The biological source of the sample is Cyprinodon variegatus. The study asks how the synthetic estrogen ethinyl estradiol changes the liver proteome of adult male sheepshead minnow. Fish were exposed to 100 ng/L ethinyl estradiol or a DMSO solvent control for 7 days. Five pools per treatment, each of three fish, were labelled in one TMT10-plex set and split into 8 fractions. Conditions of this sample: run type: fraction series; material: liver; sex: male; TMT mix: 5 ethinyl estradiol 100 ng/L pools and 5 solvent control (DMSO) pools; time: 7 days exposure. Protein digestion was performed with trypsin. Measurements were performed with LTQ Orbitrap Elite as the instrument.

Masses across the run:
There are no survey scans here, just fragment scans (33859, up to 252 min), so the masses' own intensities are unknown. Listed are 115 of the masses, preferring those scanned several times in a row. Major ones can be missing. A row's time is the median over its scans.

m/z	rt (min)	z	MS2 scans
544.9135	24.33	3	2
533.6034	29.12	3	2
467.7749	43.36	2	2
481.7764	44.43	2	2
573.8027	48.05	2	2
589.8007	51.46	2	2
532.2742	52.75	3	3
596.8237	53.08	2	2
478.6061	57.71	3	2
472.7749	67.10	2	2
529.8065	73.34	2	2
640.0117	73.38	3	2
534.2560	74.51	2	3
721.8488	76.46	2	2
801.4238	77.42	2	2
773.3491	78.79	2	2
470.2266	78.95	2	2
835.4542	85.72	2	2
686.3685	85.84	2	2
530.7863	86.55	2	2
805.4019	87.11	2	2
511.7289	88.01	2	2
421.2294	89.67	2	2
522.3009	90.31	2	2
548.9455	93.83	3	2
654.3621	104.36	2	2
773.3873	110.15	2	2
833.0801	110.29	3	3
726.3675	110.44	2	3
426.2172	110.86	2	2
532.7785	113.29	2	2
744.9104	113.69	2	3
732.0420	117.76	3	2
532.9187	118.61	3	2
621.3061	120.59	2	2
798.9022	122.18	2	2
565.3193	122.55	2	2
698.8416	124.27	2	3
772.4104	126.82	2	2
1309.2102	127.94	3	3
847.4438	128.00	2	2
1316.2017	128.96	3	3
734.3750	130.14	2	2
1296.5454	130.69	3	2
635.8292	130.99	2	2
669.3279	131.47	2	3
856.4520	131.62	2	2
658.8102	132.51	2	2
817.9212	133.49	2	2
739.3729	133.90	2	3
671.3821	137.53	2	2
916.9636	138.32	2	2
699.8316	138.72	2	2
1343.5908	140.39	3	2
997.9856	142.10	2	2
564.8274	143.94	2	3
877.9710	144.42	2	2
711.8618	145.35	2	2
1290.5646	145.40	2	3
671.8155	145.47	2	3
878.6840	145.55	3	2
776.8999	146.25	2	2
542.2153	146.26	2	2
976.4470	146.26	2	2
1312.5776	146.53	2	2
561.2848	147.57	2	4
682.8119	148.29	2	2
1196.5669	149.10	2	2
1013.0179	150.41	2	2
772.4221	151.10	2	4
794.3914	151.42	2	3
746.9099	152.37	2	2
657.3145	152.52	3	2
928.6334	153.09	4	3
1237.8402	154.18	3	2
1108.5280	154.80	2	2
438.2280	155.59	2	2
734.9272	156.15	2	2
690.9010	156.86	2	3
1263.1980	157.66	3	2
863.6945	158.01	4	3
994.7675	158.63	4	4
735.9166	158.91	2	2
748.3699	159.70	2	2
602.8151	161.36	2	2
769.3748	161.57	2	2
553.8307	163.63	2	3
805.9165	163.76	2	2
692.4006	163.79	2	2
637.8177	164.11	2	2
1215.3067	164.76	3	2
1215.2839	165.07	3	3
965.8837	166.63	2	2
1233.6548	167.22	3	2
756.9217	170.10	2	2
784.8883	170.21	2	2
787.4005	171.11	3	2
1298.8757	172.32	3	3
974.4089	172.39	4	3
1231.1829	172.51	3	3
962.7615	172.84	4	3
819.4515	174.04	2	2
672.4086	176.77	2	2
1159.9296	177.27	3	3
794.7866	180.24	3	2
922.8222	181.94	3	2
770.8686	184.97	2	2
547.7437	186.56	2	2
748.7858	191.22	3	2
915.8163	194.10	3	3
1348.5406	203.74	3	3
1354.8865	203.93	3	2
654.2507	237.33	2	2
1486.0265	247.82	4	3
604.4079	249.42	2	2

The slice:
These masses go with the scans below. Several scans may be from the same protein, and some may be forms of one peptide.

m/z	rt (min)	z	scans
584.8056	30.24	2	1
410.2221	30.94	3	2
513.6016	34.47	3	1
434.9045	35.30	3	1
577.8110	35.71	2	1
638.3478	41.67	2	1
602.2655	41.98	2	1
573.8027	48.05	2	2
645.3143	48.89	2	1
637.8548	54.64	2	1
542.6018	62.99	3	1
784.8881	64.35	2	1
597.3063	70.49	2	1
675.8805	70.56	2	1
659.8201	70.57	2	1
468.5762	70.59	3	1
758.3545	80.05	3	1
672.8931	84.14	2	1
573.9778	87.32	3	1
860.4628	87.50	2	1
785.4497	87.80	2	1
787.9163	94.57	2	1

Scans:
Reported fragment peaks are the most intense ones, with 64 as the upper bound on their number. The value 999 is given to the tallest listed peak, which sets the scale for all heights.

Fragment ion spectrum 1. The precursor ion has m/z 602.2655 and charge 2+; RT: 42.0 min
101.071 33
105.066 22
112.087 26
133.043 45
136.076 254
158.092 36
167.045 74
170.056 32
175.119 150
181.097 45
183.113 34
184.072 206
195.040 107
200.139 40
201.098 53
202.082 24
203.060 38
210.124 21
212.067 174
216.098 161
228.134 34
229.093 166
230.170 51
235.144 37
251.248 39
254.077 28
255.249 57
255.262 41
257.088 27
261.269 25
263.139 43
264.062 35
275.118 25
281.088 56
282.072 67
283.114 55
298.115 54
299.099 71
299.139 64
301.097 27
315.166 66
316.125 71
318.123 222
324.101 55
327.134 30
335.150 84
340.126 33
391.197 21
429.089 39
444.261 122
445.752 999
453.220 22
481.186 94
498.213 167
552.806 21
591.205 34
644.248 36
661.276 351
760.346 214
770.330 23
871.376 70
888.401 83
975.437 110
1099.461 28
Fragment ions: y4+ = 661.276, imm. Y = 136.076, y2-NH3+ = 318.123, y5+ = 760.346, int NS-H2O = 184.072, b2-NH3+ = 212.067, y3+ = 498.213, b2+ = 229.093, int SQ = 216.098, y1+ = 175.119, y7+ = 975.437, y3-NH3+ = 481.186, y2+ = 335.150, y6+ = 888.401, b3-NH3+ = 299.099, b3+ = 316.125, y6-NH3+ = 871.376, int SQV = 315.166, int YY-CO = 299.139, int YC[Carbamidomethyl] = 324.101, b3-H2O+ = 298.115, a2+ = 201.098, imm. C(cam) = 133.043, int VY = 263.139, int QV-CO = 200.139, int VY-CO = 235.144, y4-NH3+ = 644.248, y1-NH3+ = 158.092, int QV = 228.134, imm. Q = 101.071, int YY = 327.134, imm. R-NH3 = 112.087, int NS = 202.082, int QVY = 391.197
Match: NNSQVYYC[Carbamidomethyl]R
Conf.: 99%
From: Acyl-coenzyme A oxidase (A0A3Q2GIA7)

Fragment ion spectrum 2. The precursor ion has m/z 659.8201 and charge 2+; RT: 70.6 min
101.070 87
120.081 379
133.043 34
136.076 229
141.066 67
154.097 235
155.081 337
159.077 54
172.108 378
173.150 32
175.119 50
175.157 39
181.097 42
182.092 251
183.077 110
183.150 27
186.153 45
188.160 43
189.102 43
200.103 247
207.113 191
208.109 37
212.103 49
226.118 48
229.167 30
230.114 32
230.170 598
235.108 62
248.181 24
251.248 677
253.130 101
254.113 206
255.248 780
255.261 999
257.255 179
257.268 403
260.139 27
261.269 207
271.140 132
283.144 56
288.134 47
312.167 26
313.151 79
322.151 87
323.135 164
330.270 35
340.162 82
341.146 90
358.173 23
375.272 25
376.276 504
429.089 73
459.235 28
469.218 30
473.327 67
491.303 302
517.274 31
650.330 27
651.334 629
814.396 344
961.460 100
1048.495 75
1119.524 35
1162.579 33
Fragment ions: y3+ = 651.334, intact tag = 230.170, y1+ = 376.276, imm. F = 120.081, a2+ = 172.108, y4+ = 814.396, y2+ = 491.303, b2-H2O+ = 182.092, b2+ = 200.103, imm. Y = 136.076, b3-NH3+ = 254.113, int SF-CO = 207.113, b3+ = 271.140, b2-NH3+ = 183.077, b3-H2O+ = 253.130, y5+ = 961.460, b4-NH3+ = 341.146, a1+ = 101.070, b4-H2O+ = 340.162, y6+ = 1048.495, int AS-H2O = 141.066, int SF = 235.108, int AS = 159.077, int AAS-H2O = 212.103, imm. C(cam) = 133.043, int AAS = 230.114, b4+ = 358.173
Match: QAASFYC[Carbamidomethyl]DK[TMT6plex]
Conf.: 99%
From: 4-hydroxyphenylpyruvate dioxygenase (A0A3Q2E635)

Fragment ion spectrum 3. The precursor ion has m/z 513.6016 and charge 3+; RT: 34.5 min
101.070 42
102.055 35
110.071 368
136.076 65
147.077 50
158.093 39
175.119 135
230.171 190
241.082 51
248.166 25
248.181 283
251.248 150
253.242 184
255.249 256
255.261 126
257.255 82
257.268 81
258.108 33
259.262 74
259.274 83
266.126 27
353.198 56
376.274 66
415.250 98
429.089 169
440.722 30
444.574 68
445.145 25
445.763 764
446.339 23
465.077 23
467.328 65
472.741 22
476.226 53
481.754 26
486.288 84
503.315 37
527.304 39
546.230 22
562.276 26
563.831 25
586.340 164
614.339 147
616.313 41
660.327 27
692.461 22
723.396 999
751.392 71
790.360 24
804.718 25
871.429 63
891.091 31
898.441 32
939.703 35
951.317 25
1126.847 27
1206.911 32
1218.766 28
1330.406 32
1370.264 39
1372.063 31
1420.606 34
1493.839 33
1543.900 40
Fragment ions: imm. H = 110.071, intact tag = 230.171, b4+ = 614.339, y1+ = 175.119, b2+ = 415.250, b3+ = 486.288, b5+ = 751.392, imm. Q = 101.070, y1-NH3+ = 158.093, imm. E = 102.055, y5+ = 660.327, b8++ = 562.276
Match: [TMT6plex]-NAAQHQEDLQR
Conf.: 99%
From: GRIP1 associated protein 1 (A0A3Q2GL95)

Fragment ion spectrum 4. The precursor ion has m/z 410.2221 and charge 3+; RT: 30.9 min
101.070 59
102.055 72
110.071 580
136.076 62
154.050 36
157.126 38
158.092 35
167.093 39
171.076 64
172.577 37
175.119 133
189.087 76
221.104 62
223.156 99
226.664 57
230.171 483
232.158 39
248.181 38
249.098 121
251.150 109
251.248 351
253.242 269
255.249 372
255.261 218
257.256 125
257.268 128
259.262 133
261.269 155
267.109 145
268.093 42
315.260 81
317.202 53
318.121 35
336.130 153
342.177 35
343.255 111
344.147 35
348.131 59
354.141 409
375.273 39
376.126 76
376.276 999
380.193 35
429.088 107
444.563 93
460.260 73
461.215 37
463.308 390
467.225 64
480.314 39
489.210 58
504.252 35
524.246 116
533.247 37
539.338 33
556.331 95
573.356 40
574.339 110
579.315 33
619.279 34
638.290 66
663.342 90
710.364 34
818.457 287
Fragment ions: y1+ = 376.276, imm. H = 110.071, intact tag = 230.171, b3+ = 354.141, y2+ = 463.308, b3-H2O+ = 336.130, b5+ = 524.246, y3-NH3+ = 574.339, a2+ = 189.087, imm. E = 102.055, b6+ = 638.290, b4+ = 467.225, imm. Q = 101.070, y3-H2O+ = 573.356, y2++ = 232.158, int EHL = 380.193
Match: SEHLGNQSK[TMT6plex]
Conf.: 99%
From: YKT6 v-SNARE homolog (S. cerevisiae) (A0A3Q2DDH0)

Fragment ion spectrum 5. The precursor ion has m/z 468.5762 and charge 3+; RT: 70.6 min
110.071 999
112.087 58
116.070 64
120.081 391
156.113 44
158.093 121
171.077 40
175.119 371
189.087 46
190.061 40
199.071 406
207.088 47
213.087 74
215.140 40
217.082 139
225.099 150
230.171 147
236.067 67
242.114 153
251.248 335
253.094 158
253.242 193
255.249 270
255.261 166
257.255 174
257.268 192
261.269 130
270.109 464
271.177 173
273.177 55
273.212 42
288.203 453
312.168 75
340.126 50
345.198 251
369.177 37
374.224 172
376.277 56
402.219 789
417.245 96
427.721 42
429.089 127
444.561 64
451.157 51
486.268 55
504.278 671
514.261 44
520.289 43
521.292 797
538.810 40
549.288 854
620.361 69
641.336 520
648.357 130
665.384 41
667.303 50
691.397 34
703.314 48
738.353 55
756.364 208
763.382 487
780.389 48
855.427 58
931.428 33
Fragment ions: imm. H = 110.071, b3+ = 549.288, a3+ = 521.292, b2+ = 402.219, y4+ = 504.278, y5+ = 641.336, b5+ = 763.382, y2+ = 288.203, int SE-H2O = 199.071, imm. F = 120.081, y1+ = 175.119, b1+ = 345.198, y6+ = 756.364, y2-NH3+ = 271.177, a2+ = 374.224, int DH = 253.094, int HS = 225.099, intact tag = 230.171, int SE = 217.082, b4+ = 648.357, y1-NH3+ = 158.093, y3+ = 417.245, y5-H2O++ = 312.168, a4+ = 620.361, y7+ = 855.427, imm. R-NH3 = 112.087, y6-H2O+ = 738.353, y4-H2O+ = 486.268, int DHS = 340.126, int HS-H2O = 207.088, int SE-CO = 189.087
Match: [TMT6plex]-DGFVDHSELR
Conf.: 99%
From: Reticulocalbin 3, EF-hand calcium binding domain (A0A3Q2EG30)

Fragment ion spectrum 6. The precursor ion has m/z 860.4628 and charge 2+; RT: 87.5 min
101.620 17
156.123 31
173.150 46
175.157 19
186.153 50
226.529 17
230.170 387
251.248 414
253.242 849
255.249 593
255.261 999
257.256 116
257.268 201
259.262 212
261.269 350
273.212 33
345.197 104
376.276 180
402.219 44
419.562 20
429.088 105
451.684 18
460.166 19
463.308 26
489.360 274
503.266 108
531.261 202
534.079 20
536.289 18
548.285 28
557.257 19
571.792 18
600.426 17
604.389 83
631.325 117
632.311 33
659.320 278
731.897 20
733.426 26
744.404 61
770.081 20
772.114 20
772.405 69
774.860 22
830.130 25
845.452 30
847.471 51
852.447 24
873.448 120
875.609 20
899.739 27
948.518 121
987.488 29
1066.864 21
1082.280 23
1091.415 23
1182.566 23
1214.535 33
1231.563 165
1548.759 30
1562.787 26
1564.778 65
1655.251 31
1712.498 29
Fragment ions: intact tag = 230.170, b4+ = 659.320, y2+ = 489.360, b3+ = 531.261, y1+ = 376.276, b9+ = 1231.563, y6+ = 948.518, b6+ = 873.448, a4+ = 631.325, a3+ = 503.266, b1+ = 345.197, y3+ = 604.389, b5+ = 772.405, a5+ = 744.404, y5+ = 847.471, b2+ = 402.219, b9-NH3+ = 1214.535, a6+ = 845.452, b7+ = 987.488, y4+ = 733.426, int TNED = 460.166
Match: [TMT6plex]-DGEQLTNEDIK[TMT6plex]
Conf.: 99%
From: Thymidine phosphorylase (A0A3Q2EFP3)

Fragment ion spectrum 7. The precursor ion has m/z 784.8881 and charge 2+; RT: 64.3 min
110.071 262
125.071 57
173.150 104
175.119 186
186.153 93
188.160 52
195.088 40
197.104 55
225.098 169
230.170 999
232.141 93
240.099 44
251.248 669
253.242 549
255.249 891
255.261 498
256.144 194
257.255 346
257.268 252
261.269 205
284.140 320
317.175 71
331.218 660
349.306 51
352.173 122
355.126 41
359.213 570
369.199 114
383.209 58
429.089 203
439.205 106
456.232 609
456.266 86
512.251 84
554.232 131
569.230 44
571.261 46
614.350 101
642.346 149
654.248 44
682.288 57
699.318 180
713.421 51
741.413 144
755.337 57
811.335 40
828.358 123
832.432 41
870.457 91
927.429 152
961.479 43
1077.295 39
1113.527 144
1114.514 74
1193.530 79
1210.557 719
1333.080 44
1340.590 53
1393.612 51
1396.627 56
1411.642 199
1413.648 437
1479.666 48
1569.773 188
Fragment ions: intact tag = 230.170, y10+ = 1210.557, a1+ = 331.218, y4+ = 456.232, b1+ = 359.213, imm. H = 110.071, y1+ = 175.119, y6+ = 699.318, y8+ = 927.429, b3+ = 642.346, b4+ = 741.413, y5-NH3+ = 554.232, y7+ = 828.358, y3-NH3+ = 352.173, y3+ = 369.199, y4-NH3+ = 439.205, a3+ = 614.350, y2+ = 232.141, b5+ = 870.457, b2+ = 456.266, int PWVE = 512.251, y10-NH3+ = 1193.530, int PWV = 383.209, int PWVEQD = 755.337, y6-NH3+ = 682.288, a4+ = 713.421, y5+ = 571.261, y7-NH3+ = 811.335
Match: [TMT6plex]-EPWVEQDSHGR
Conf.: 99%
From: 4-hydroxyphenylpyruvate dioxygenase (A0A3Q2E635)

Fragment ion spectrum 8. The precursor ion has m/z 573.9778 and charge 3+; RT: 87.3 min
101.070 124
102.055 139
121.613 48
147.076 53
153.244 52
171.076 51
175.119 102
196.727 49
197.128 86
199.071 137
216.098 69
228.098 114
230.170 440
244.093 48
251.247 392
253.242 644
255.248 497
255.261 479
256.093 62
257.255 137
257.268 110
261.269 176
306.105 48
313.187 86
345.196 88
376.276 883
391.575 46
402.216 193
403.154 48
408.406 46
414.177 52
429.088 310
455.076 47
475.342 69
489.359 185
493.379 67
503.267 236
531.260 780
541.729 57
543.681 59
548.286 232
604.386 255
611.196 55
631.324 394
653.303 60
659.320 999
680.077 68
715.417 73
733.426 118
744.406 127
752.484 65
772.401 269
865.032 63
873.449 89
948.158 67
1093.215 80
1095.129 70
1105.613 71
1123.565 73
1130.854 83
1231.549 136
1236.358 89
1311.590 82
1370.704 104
The same neutral mass as scan 6, at another charge and at about the same time. The peaks in common include scan 6's b4+, b5+, b6+, b9+, y1+, y2+, y3+ and y4+.
Fragment ions: b4+ = 659.320, y1+ = 376.276, b3+ = 531.260, intact tag = 230.170, a4+ = 631.324, b5+ = 772.401, y3+ = 604.386, a3+ = 503.267, b2+ = 402.216, y2+ = 489.359, imm. E = 102.055, b9+ = 1231.549, a5+ = 744.406, imm. Q = 101.070, y4+ = 733.426, b6+ = 873.449, b1+ = 345.196, y4-H2O+ = 715.417
Match: [TMT6plex]-DGEQLTNEDIK[TMT6plex]
Conf.: 99%
From: Thymidine phosphorylase (A0A3Q2EFP3)

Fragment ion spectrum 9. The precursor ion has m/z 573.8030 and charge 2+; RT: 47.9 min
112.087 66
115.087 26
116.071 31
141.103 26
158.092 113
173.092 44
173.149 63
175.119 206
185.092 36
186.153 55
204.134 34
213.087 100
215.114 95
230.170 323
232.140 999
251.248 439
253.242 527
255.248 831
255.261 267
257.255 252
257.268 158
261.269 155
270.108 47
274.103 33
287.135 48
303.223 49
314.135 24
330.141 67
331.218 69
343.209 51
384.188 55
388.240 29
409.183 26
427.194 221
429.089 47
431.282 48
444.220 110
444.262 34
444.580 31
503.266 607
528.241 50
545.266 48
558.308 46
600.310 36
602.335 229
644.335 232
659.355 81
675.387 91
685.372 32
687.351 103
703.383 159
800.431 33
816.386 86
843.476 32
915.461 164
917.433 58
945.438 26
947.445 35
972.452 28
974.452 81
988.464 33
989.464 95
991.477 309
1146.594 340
Fragment ions: y2+ = 232.140, b3+ = 503.266, precursor+ = 1146.594, intact tag = 230.170, y6+ = 644.335, b4+ = 602.335, y4-NH3+ = 427.194, y1+ = 175.119, b7+ = 915.461, b5+ = 703.383, y1-NH3+ = 158.092, y4+ = 444.220, int PD = 213.087, y2-NH3+ = 215.114, a5+ = 675.387, y8+ = 816.386, b1+ = 331.218, y3-NH3+ = 330.141, imm. R-NH3 = 112.087, y5-NH3+ = 528.241, a1+ = 303.223, y5+ = 545.266, int PDG = 270.108, int PD-CO = 185.092, b6+ = 800.431, b5-H2O+ = 685.372, b2+ = 388.240, int TPD = 314.135
Match: [TMT6plex]-TGDVTPDGR
Conf.: 99%
From: Acyl-coenzyme A oxidase (A0A3Q2GIA7)

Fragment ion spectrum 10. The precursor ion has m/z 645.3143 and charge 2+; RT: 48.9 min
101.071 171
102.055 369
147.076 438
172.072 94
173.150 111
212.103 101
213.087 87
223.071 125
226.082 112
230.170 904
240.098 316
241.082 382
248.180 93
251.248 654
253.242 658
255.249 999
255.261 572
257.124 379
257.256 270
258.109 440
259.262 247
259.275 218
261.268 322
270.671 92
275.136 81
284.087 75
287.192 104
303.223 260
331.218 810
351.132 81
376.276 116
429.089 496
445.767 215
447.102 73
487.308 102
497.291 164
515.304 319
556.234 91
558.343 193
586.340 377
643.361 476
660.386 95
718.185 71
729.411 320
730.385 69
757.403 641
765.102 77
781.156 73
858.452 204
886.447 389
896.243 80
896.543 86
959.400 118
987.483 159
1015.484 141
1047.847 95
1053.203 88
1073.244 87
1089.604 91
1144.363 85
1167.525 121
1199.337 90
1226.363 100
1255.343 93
Fragment ions: intact tag = 230.170, b1+ = 331.218, b6+ = 757.403, b5+ = 643.361, y2-NH3+ = 258.109, y1+ = 147.076, b7+ = 886.447, y2-H2O+ = 257.124, b4+ = 586.340, imm. E = 102.055, a6+ = 729.411, b3+ = 515.304, a1+ = 303.223, a7+ = 858.452, a4+ = 558.343, imm. Q = 101.071, b3-H2O+ = 497.291, b8+ = 1015.484, y9+ = 959.400, a3+ = 487.308, int PSAGNE = 556.234, y2+ = 275.136
Match: [TMT6plex]-TPSAGNEEQQ
Conf.: 99%
From: Small glutamine-rich tetratricopeptide repeat-containing protein alpha (A0A3Q2CMU7)

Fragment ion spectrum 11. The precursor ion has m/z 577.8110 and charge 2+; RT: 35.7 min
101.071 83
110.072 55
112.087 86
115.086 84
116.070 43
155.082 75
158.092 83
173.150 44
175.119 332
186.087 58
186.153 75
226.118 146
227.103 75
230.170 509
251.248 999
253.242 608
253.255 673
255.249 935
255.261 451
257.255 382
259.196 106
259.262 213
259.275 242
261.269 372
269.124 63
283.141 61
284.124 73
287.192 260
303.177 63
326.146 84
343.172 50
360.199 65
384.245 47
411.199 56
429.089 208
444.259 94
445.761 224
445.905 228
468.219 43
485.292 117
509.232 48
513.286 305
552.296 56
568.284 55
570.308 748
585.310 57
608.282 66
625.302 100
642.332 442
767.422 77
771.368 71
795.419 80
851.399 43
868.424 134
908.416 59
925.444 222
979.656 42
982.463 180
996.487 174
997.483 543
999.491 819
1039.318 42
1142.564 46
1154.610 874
Fragment ions: precursor+ = 1154.610, b4+ = 570.308, intact tag = 230.170, y6+ = 642.332, y1+ = 175.119, b3+ = 513.286, b1+ = 287.192, y8+ = 868.424, a3+ = 485.292, a1+ = 259.196, y6-NH3+ = 625.302, imm. R-NH3 = 112.087, imm. Q = 101.071, y1-NH3+ = 158.092, b6+ = 795.419, a6+ = 767.422, int PEG = 284.124, y7+ = 771.368, y3+ = 360.199, y2+ = 303.177, int GPQ = 283.141, y5+ = 585.310, b4-H2O+ = 552.296, int PQGQ = 411.199, y5-NH3+ = 568.284, y3-NH3+ = 343.172, int PEGPQ = 509.232, b2+ = 384.245, y8-NH3+ = 851.399
Match: [TMT6plex]-GPEGPQGQR
Conf.: 99%
From: Collagen, type V, alpha 2a (A0A3Q2DJ95)

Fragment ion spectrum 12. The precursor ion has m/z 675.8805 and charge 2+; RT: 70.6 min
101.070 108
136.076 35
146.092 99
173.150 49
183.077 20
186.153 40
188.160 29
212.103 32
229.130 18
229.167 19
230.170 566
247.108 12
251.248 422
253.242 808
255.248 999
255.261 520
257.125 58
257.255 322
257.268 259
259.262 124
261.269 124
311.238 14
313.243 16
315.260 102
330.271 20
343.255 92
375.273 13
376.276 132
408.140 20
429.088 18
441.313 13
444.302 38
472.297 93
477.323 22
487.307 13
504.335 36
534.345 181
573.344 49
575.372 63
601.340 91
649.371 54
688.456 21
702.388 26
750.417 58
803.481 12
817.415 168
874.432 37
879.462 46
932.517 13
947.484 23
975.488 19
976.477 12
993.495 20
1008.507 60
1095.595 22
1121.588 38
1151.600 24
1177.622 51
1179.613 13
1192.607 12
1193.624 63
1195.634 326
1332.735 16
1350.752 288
Fragment ions: intact tag = 230.170, precursor+ = 1350.752, y3+ = 534.345, b5+ = 817.415, y1+ = 376.276, a1+ = 315.260, b2+ = 472.297, b1+ = 343.255, b3+ = 601.340, y7+ = 1008.507, y5+ = 750.417, y4+ = 649.371, a3+ = 573.344, y6+ = 879.462, a2+ = 444.302, b6+ = 874.432, b4+ = 702.388, a7+ = 947.484, y2+ = 477.323, b7+ = 975.488
Match: [TMT6plex]-IEQ[Deamidated]TDGTK[TMT6plex]
Conf.: 50%
Lower-ranked matches: [TMT6plex]-IEQ[Deamidated]DTGTK[TMT6plex] (25%); other (25%)

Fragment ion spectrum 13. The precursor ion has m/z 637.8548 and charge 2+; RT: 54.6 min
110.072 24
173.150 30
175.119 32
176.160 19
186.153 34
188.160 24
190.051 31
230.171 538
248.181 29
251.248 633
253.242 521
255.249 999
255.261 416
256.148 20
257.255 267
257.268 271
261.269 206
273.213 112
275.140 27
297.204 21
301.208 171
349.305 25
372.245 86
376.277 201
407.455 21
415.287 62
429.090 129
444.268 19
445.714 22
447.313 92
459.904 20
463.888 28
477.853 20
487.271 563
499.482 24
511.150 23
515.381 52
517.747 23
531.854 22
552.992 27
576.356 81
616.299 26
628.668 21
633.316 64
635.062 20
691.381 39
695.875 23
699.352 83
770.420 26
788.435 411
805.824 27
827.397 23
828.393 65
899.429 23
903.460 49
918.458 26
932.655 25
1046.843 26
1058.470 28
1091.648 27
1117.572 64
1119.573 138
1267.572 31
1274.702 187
Fragment ions: b3+ = 487.271, intact tag = 230.171, y5+ = 788.435, y1+ = 376.277, precursor+ = 1274.702, b1+ = 301.208, a1+ = 273.213, y2+ = 447.313, b2+ = 372.245, b5+ = 699.352, y3+ = 576.356, b6+ = 828.393, y6+ = 903.460, y4+ = 691.381, y5-H2O+ = 770.420, b7+ = 899.429
Match: [TMT6plex]-AADPDEAK[TMT6plex]
Conf.: 99%
From: Protein flightless-1 homolog (A0A3Q2GRQ9)

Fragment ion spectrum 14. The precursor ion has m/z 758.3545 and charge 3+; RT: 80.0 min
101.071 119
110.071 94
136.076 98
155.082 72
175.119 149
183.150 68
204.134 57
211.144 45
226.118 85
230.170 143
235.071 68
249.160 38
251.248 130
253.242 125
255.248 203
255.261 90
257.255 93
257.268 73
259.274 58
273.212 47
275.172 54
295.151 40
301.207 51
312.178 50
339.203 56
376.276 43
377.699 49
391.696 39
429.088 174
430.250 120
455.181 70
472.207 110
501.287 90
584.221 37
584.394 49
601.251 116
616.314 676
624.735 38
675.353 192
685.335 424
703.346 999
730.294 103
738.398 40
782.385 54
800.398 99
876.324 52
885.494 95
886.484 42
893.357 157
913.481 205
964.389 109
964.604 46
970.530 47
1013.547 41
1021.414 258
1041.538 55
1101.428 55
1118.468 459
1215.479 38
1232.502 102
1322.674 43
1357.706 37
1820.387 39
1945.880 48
Fragment ions: b5+ = 703.346, b4+ = 616.314, y9+ = 1118.468, b5-H2O+ = 685.335, y8+ = 1021.414, b7+ = 913.481, a5+ = 675.353, y6+ = 893.357, y1+ = 175.119, intact tag = 230.170, b2+ = 430.250, imm. Q = 101.071, y4+ = 601.251, y3+ = 472.207, y7+ = 964.389, y5+ = 730.294, y10+ = 1232.502, b6+ = 800.398, imm. Y = 136.076, imm. H = 110.071, b3+ = 501.287, int PGA = 226.118, int PG = 155.082, y3-NH3+ = 455.181, int PL-CO = 183.150, int PLQ = 339.203, b8+ = 1041.538, b6-H2O+ = 782.385, y6-NH3+ = 876.324, b1+ = 301.207, y2+ = 312.178, a1+ = 273.212, int PL = 211.144, a8+ = 1013.547, y2-NH3+ = 295.151, y10-NH3+ = 1215.479, y4-NH3+ = 584.221
Match: [TMT6plex]-AEADSPLQNPGAYEEC[Carbamidomethyl]HR
Conf.: 99%
From: Translocase of outer mitochondrial membrane 40 homolog (yeast) (A0A3Q2D2V1)

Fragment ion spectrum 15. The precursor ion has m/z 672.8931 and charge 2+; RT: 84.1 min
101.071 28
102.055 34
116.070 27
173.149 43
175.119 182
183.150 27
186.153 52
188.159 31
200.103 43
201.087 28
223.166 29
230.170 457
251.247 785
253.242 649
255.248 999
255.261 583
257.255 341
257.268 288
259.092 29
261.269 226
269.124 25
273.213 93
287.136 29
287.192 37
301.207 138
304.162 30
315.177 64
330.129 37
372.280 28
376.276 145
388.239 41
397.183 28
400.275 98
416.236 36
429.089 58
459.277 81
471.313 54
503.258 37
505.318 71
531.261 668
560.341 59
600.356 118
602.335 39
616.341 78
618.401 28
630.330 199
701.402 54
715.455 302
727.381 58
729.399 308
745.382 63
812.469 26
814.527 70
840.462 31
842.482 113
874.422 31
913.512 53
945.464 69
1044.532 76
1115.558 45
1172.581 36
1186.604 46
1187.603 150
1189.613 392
Fragment ions: b3+ = 531.261, intact tag = 230.170, y4+ = 715.455, b4+ = 630.330, y1+ = 376.276, y2+ = 505.318, y5+ = 814.527, b5+ = 727.381, a2+ = 388.239, a4+ = 602.335, b1+ = 287.192, b2+ = 416.236, imm. E = 102.055, b6+ = 840.462, y3+ = 618.401, a6+ = 812.469
Match: [TMT6plex]-GEDVPIEK[TMT6plex]
Conf.: 99%
From: Acyl-coenzyme A oxidase (A0A3Q2GIA7)

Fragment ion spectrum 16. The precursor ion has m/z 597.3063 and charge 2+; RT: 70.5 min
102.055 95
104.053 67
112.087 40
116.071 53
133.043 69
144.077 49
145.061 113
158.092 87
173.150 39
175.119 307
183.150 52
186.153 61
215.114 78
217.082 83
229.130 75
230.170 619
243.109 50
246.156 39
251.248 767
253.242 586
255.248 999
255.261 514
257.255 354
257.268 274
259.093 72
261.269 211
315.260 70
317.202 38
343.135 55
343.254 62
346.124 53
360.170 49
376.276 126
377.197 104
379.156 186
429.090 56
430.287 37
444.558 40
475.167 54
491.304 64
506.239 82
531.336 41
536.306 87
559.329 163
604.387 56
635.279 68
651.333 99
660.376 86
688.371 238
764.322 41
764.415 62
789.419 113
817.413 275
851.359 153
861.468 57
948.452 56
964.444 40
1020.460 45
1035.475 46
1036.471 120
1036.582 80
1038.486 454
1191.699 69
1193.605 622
Fragment ions: precursor+ = 1193.605, intact tag = 230.170, y1+ = 175.119, b5+ = 817.413, b4+ = 688.371, b3+ = 559.329, y7+ = 851.359, a5+ = 789.419, y3+ = 377.197, imm. E = 102.055, y1-NH3+ = 158.092, a4+ = 660.376, y4+ = 506.239, y2-NH3+ = 229.130, a1+ = 315.260, y5+ = 635.279, imm. M = 104.053, b1+ = 343.254, b6+ = 948.452, int SEEE = 475.167, int SEE = 346.124, y3-NH3+ = 360.170, a3+ = 531.336, y6+ = 764.322, imm. R-NH3 = 112.087, y2+ = 246.156, b2+ = 430.287
Match: [TMT6plex]-LSEEEMAR
Conf.: 99%
From: Phosphoribosylglycinamide formyltransferase (A0A3Q2D3C4)

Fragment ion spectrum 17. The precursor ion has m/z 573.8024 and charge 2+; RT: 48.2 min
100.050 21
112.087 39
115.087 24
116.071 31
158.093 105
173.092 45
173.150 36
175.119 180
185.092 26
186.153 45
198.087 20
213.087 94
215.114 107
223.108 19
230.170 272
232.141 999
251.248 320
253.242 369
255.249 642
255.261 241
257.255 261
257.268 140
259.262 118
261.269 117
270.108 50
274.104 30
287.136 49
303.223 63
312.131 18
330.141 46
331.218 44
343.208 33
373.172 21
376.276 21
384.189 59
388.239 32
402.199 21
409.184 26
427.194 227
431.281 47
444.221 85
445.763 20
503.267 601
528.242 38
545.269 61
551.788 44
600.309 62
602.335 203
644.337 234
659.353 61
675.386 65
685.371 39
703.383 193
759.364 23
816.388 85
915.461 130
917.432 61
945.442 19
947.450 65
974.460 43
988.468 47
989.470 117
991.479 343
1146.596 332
The same precursor as scan 9 and at about the same time. The peaks in common include scan 9's b5+, b7+, y1+, y2+, y4+, y5+, y6+ and y8+.
Fragment ions: y2+ = 232.141, b3+ = 503.267, precursor+ = 1146.596, intact tag = 230.170, y6+ = 644.337, y4-NH3+ = 427.194, b4+ = 602.335, b5+ = 703.383, y1+ = 175.119, b7+ = 915.461, y2-NH3+ = 215.114, y1-NH3+ = 158.093, int PD = 213.087, y4+ = 444.221, y8+ = 816.388, a5+ = 675.386, a1+ = 303.223, y5+ = 545.269, int PDG = 270.108, y3-NH3+ = 330.141, b1+ = 331.218, b5-H2O+ = 685.371, imm. R-NH3 = 112.087, y5-NH3+ = 528.242, b2+ = 388.239, int PD-CO = 185.092, y7+ = 759.364, int GDVT = 373.172
Match: [TMT6plex]-TGDVTPDGR
Conf.: 99%
From: Acyl-coenzyme A oxidase (A0A3Q2GIA7)

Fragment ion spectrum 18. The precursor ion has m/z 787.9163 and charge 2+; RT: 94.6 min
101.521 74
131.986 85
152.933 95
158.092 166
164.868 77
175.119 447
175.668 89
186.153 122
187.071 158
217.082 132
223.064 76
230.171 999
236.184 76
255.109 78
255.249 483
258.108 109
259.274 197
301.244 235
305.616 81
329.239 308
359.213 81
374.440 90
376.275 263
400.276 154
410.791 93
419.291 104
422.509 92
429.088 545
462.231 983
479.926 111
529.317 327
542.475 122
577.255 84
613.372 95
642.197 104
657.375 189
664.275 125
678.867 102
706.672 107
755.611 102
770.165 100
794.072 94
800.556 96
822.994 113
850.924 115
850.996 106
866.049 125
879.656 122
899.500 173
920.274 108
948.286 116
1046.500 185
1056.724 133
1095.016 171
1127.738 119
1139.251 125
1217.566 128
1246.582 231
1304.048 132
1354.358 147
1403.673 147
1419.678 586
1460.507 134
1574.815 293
Fragment ions: intact tag = 230.171, y4+ = 462.231, y1+ = 175.119, b3+ = 529.317, b1+ = 329.239, precursor+ = 1574.815, a1+ = 301.244, y11+ = 1246.582, b4+ = 657.375, y9+ = 1046.500, b6+ = 899.500, y1-NH3+ = 158.092, b2+ = 400.276, y5+ = 577.255
Match: [TMT6plex]-VAEQELVDASER
Conf.: 99%
From: Myosin heavy chain, fast skeletal muscle-like (A0A3Q2CWJ4)

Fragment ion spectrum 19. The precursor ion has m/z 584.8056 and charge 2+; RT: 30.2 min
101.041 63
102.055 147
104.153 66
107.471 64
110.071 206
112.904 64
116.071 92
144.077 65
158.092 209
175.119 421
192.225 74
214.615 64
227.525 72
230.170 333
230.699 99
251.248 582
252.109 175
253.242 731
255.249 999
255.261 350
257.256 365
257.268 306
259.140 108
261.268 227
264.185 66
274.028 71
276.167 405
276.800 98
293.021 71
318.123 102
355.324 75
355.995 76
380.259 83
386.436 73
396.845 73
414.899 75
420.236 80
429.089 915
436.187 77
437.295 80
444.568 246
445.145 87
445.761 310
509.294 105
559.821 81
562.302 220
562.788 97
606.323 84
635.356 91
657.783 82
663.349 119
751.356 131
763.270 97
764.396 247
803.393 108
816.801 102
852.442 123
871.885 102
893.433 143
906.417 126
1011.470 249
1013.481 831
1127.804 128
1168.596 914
Fragment ions: precursor+ = 1168.596, y1+ = 175.119, y2+ = 276.167, intact tag = 230.170, b6+ = 764.396, b4+ = 562.302, y1-NH3+ = 158.092, imm. E = 102.055, b7+ = 893.433, y7+ = 751.356, b5+ = 663.349, y2-NH3+ = 259.140, a5+ = 635.356
Match: [TMT6plex]-TSSGTTETR
Conf.: 90%
From: Missing oocyte, meiosis regulator, homolog (Drosophila) (A0A3Q2CZU1)

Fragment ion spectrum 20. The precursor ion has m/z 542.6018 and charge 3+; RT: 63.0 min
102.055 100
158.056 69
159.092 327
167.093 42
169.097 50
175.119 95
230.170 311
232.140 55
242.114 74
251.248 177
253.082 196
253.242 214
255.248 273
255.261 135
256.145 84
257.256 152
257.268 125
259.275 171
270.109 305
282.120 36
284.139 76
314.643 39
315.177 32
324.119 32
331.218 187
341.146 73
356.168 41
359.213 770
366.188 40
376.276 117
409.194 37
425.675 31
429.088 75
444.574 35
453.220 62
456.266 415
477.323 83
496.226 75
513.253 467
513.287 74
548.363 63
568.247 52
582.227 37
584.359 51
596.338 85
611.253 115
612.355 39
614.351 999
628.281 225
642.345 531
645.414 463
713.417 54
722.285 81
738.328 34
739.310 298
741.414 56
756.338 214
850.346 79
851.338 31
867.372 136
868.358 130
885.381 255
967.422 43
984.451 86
Relative to scan 7, the neutral mass is about 57.02 Da heavier. The peaks in common include that scan's b1+, b2+, b3+, b4+, y1+ and y2+. Shifted by that mass: that scan's y4+ to 513.253, y5+ to 628.281, y6+ to 756.338, y7+ to 885.381, y8+ to 984.451.
Fragment ions: a3+ = 614.351, b1+ = 359.213, b3+ = 642.345, y4+ = 513.253, b2+ = 456.266, imm. W = 159.092, intact tag = 230.170, y6-NH3+ = 739.310, y7+ = 885.381, y5+ = 628.281, y6+ = 756.338, a1+ = 331.218, y7-H2O+ = 867.372, y7-NH3+ = 868.358, y5-NH3+ = 611.253, imm. E = 102.055, y1+ = 175.119, y8+ = 984.451, int PW-CO = 256.145, int PW = 284.139, y4-NH3+ = 496.226, b4+ = 741.414, y2+ = 232.140, a4+ = 713.417, y8-NH3+ = 967.422, y5++ = 314.643, y3-NH3+ = 409.194, int SH[Carbamidomethyl] = 282.120, y6-H2O+ = 738.328
Match: [TMT6plex]-EPWVEQDSH[Carbamidomethyl]GR
Conf.: 75%
Lower-ranked matches: other (25%)
From: 4-hydroxyphenylpyruvate dioxygenase (A0A3Q2E635), if the peptide is right

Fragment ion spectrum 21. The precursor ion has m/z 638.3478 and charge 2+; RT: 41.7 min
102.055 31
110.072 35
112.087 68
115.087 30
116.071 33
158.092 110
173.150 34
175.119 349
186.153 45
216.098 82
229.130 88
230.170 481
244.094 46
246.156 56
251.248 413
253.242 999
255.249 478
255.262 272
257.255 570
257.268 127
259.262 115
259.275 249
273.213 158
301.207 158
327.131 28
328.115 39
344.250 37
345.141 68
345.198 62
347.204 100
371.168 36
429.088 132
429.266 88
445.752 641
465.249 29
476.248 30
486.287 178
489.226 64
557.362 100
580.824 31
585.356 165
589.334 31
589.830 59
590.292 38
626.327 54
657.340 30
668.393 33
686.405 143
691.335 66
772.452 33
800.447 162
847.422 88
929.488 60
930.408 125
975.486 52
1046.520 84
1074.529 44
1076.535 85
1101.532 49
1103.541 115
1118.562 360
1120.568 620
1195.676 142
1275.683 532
Fragment ions: precursor+ = 1275.683, intact tag = 230.170, y1+ = 175.119, b3+ = 486.287, b4+ = 585.356, b6+ = 800.447, a1+ = 273.213, b1+ = 301.207, b5+ = 686.405, y1-NH3+ = 158.092, y3+ = 347.204, a4+ = 557.362, y2-NH3+ = 229.130, b2+ = 429.266, y8+ = 847.422, imm. R-NH3 = 112.087, int TNE = 345.141, y6+ = 691.335, b7+ = 929.488, y2+ = 246.156, y9+ = 975.486, y5+ = 590.292, a6+ = 772.452, b5-H2O+ = 668.393, imm. E = 102.055, y4+ = 476.248, int TNE-H2O = 327.131
Match: [TMT6plex]-AQGVTNETAR
Conf.: 99%
From: Thymidine phosphorylase (A0A3Q2EFP3)

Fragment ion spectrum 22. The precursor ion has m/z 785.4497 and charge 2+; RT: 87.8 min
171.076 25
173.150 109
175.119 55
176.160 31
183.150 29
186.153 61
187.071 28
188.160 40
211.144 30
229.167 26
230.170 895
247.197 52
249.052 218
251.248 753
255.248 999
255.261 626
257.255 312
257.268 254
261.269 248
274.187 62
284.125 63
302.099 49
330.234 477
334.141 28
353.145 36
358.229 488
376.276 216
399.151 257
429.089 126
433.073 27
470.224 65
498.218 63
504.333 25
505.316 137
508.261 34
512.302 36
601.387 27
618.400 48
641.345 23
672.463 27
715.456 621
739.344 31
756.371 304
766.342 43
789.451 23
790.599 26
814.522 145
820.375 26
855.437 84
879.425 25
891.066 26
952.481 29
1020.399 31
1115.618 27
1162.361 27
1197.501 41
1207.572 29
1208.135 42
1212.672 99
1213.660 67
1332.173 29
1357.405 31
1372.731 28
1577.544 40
Relative to scan 15, the neutral mass is about 225.11 Da heavier. Recurring here: that scan's y1+, y2+, y3+, y4+ and y5+. Moved by the same mass: that scan's b1+ to 512.302 (b3+ here), b2+ to 641.345 (b4+ here), b3+ to 756.371 (b5+ here), b4+ to 855.437 (b6+ here), b5+ to 952.481 (b7+ here).
Fragment ions: intact tag = 230.170, y4+ = 715.456, b1+ = 358.229, a1+ = 330.234, b5+ = 756.371, int PGED = 399.151, y1+ = 376.276, y5+ = 814.522, y2+ = 505.316, y9+ = 1212.672, b6+ = 855.437, int PGE = 284.125, int PGEDV = 498.218, int GED = 302.099, y3+ = 618.400, b3+ = 512.302, b5-NH3+ = 739.344, b7+ = 952.481, y8+ = 1115.618, b4+ = 641.345
Match: [TMT6plex]-QPGEDVPIEK[TMT6plex]
Conf.: 99%
From: Acyl-coenzyme A oxidase (A0A3Q2GIA7)

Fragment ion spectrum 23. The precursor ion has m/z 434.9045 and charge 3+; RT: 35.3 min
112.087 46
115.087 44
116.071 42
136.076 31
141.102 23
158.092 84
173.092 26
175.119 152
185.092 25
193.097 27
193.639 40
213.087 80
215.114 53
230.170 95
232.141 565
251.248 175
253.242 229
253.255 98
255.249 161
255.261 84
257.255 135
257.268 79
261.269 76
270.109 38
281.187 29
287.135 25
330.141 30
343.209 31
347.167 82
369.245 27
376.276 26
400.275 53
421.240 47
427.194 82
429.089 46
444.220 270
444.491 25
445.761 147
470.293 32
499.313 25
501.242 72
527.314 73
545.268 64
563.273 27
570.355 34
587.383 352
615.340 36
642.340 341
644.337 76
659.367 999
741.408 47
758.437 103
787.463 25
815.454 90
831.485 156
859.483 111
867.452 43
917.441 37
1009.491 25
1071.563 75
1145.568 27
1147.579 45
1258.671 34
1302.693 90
Relative to scan 9, this peptide measures about 156.10 Da heavier. Recurring here: that scan's y1+, y2+, y4+, y5+ and y6+. Moved by the same mass: that scan's b3+ to 659.367 (b4+ here), b4+ to 758.437 (b5+ here), b5+ to 859.483 (b6+ here), b7+ to 1071.563 (b8+ here).
Fragment ions: b4+ = 659.367, y2+ = 232.141, b4-NH3+ = 642.340, y4+ = 444.220, a6+ = 831.485, y1+ = 175.119, b6+ = 859.483, b5+ = 758.437, intact tag = 230.170, precursor+ = 1302.693, y1-NH3+ = 158.092, y4-NH3+ = 427.194, y3+ = 347.167, int PD = 213.087, y6+ = 644.337, b8+ = 1071.563, b3-NH3+ = 527.314, y5+ = 545.268, y2-NH3+ = 215.114, b5-NH3+ = 741.408, b6-H2O++ = 421.240, imm. R-NH3 = 112.087, b1++ = 193.639, int PDG = 270.109, y9+ = 917.441, b2-NH3+ = 470.293, y3-NH3+ = 330.141, int PD-CO = 185.092
Match: [TMT6plex]-RTGDVTPDGR
Conf.: 99%
From: Acyl-coenzyme A oxidase (A0A3Q2GIA7)

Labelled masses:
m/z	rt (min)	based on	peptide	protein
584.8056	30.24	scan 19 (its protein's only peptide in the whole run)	[TMT6plex]-TSSGTTETR	Missing oocyte, meiosis regulator, homolog (Drosophila) (A0A3Q2CZU1) (rests on one peptide)
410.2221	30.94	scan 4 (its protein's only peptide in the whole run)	SEHLGNQSK[TMT6plex]	YKT6 v-SNARE homolog (S. cerevisiae) (A0A3Q2DDH0) (rests on one peptide)
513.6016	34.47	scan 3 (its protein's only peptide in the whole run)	[TMT6plex]-NAAQHQEDLQR	GRIP1 associated protein 1 (A0A3Q2GL95) (rests on one peptide)
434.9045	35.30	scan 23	[TMT6plex]-RTGDVTPDGR	Acyl-coenzyme A oxidase (A0A3Q2GIA7)
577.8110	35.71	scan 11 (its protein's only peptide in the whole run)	[TMT6plex]-GPEGPQGQR	Collagen, type V, alpha 2a (A0A3Q2DJ95) (rests on one peptide)
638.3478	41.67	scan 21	[TMT6plex]-AQGVTNETAR	Thymidine phosphorylase (A0A3Q2EFP3)
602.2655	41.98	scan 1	NNSQVYYC[Carbamidomethyl]R	Acyl-coenzyme A oxidase (A0A3Q2GIA7)
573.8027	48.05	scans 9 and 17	[TMT6plex]-TGDVTPDGR	Acyl-coenzyme A oxidase (A0A3Q2GIA7)
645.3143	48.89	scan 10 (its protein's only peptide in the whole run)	[TMT6plex]-TPSAGNEEQQ	Small glutamine-rich tetratricopeptide repeat-containing protein alpha (A0A3Q2CMU7) (rests on one peptide)
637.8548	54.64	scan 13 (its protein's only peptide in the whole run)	[TMT6plex]-AADPDEAK[TMT6plex]	Protein flightless-1 homolog (A0A3Q2GRQ9) (rests on one peptide)
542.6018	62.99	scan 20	[TMT6plex]-EPWVEQDSH[Carbamidomethyl]GR (uncertain)	4-hydroxyphenylpyruvate dioxygenase (A0A3Q2E635), if the peptide is right
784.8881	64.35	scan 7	[TMT6plex]-EPWVEQDSHGR	4-hydroxyphenylpyruvate dioxygenase (A0A3Q2E635)
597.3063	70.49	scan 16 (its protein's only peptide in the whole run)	[TMT6plex]-LSEEEMAR	Phosphoribosylglycinamide formyltransferase (A0A3Q2D3C4) (rests on one peptide)
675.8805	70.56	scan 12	[TMT6plex]-IEQ[Deamidated]TDGTK[TMT6plex] (uncertain)	-
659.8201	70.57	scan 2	QAASFYC[Carbamidomethyl]DK[TMT6plex]	4-hydroxyphenylpyruvate dioxygenase (A0A3Q2E635)
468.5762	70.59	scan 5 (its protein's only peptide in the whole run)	[TMT6plex]-DGFVDHSELR	Reticulocalbin 3, EF-hand calcium binding domain (A0A3Q2EG30) (rests on one peptide)
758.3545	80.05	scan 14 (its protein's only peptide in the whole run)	[TMT6plex]-AEADSPLQNPGAYEEC[Carbamidomethyl]HR	Translocase of outer mitochondrial membrane 40 homolog (yeast) (A0A3Q2D2V1) (rests on one peptide)
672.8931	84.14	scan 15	[TMT6plex]-GEDVPIEK[TMT6plex]	Acyl-coenzyme A oxidase (A0A3Q2GIA7)
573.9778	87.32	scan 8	[TMT6plex]-DGEQLTNEDIK[TMT6plex]	Thymidine phosphorylase (A0A3Q2EFP3)
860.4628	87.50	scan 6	[TMT6plex]-DGEQLTNEDIK[TMT6plex]	Thymidine phosphorylase (A0A3Q2EFP3)
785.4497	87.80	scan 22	[TMT6plex]-QPGEDVPIEK[TMT6plex]	Acyl-coenzyme A oxidase (A0A3Q2GIA7)
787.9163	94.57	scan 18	[TMT6plex]-VAEQELVDASER	Myosin heavy chain, fast skeletal muscle-like (A0A3Q2CWJ4)

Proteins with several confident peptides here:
- Scans 1, 9, 15, 17, 22 and 23: 5 peptides of Acyl-coenzyme A oxidase (A0A3Q2GIA7). These scans cover residues 26-35, 238-247 and 510-518 of its 643 residues.
- Scans 2 and 7: 2 peptides of 4-hydroxyphenylpyruvate dioxygenase (A0A3Q2E635). These scans cover residues 31-39 and 120-130 of its 395 residues. Scan 20 may belong here too.
- Scans 6, 8 and 21: 2 peptides of Thymidine phosphorylase (A0A3Q2EFP3). These scans cover residues 13-23 and 317-326 of its 449 residues.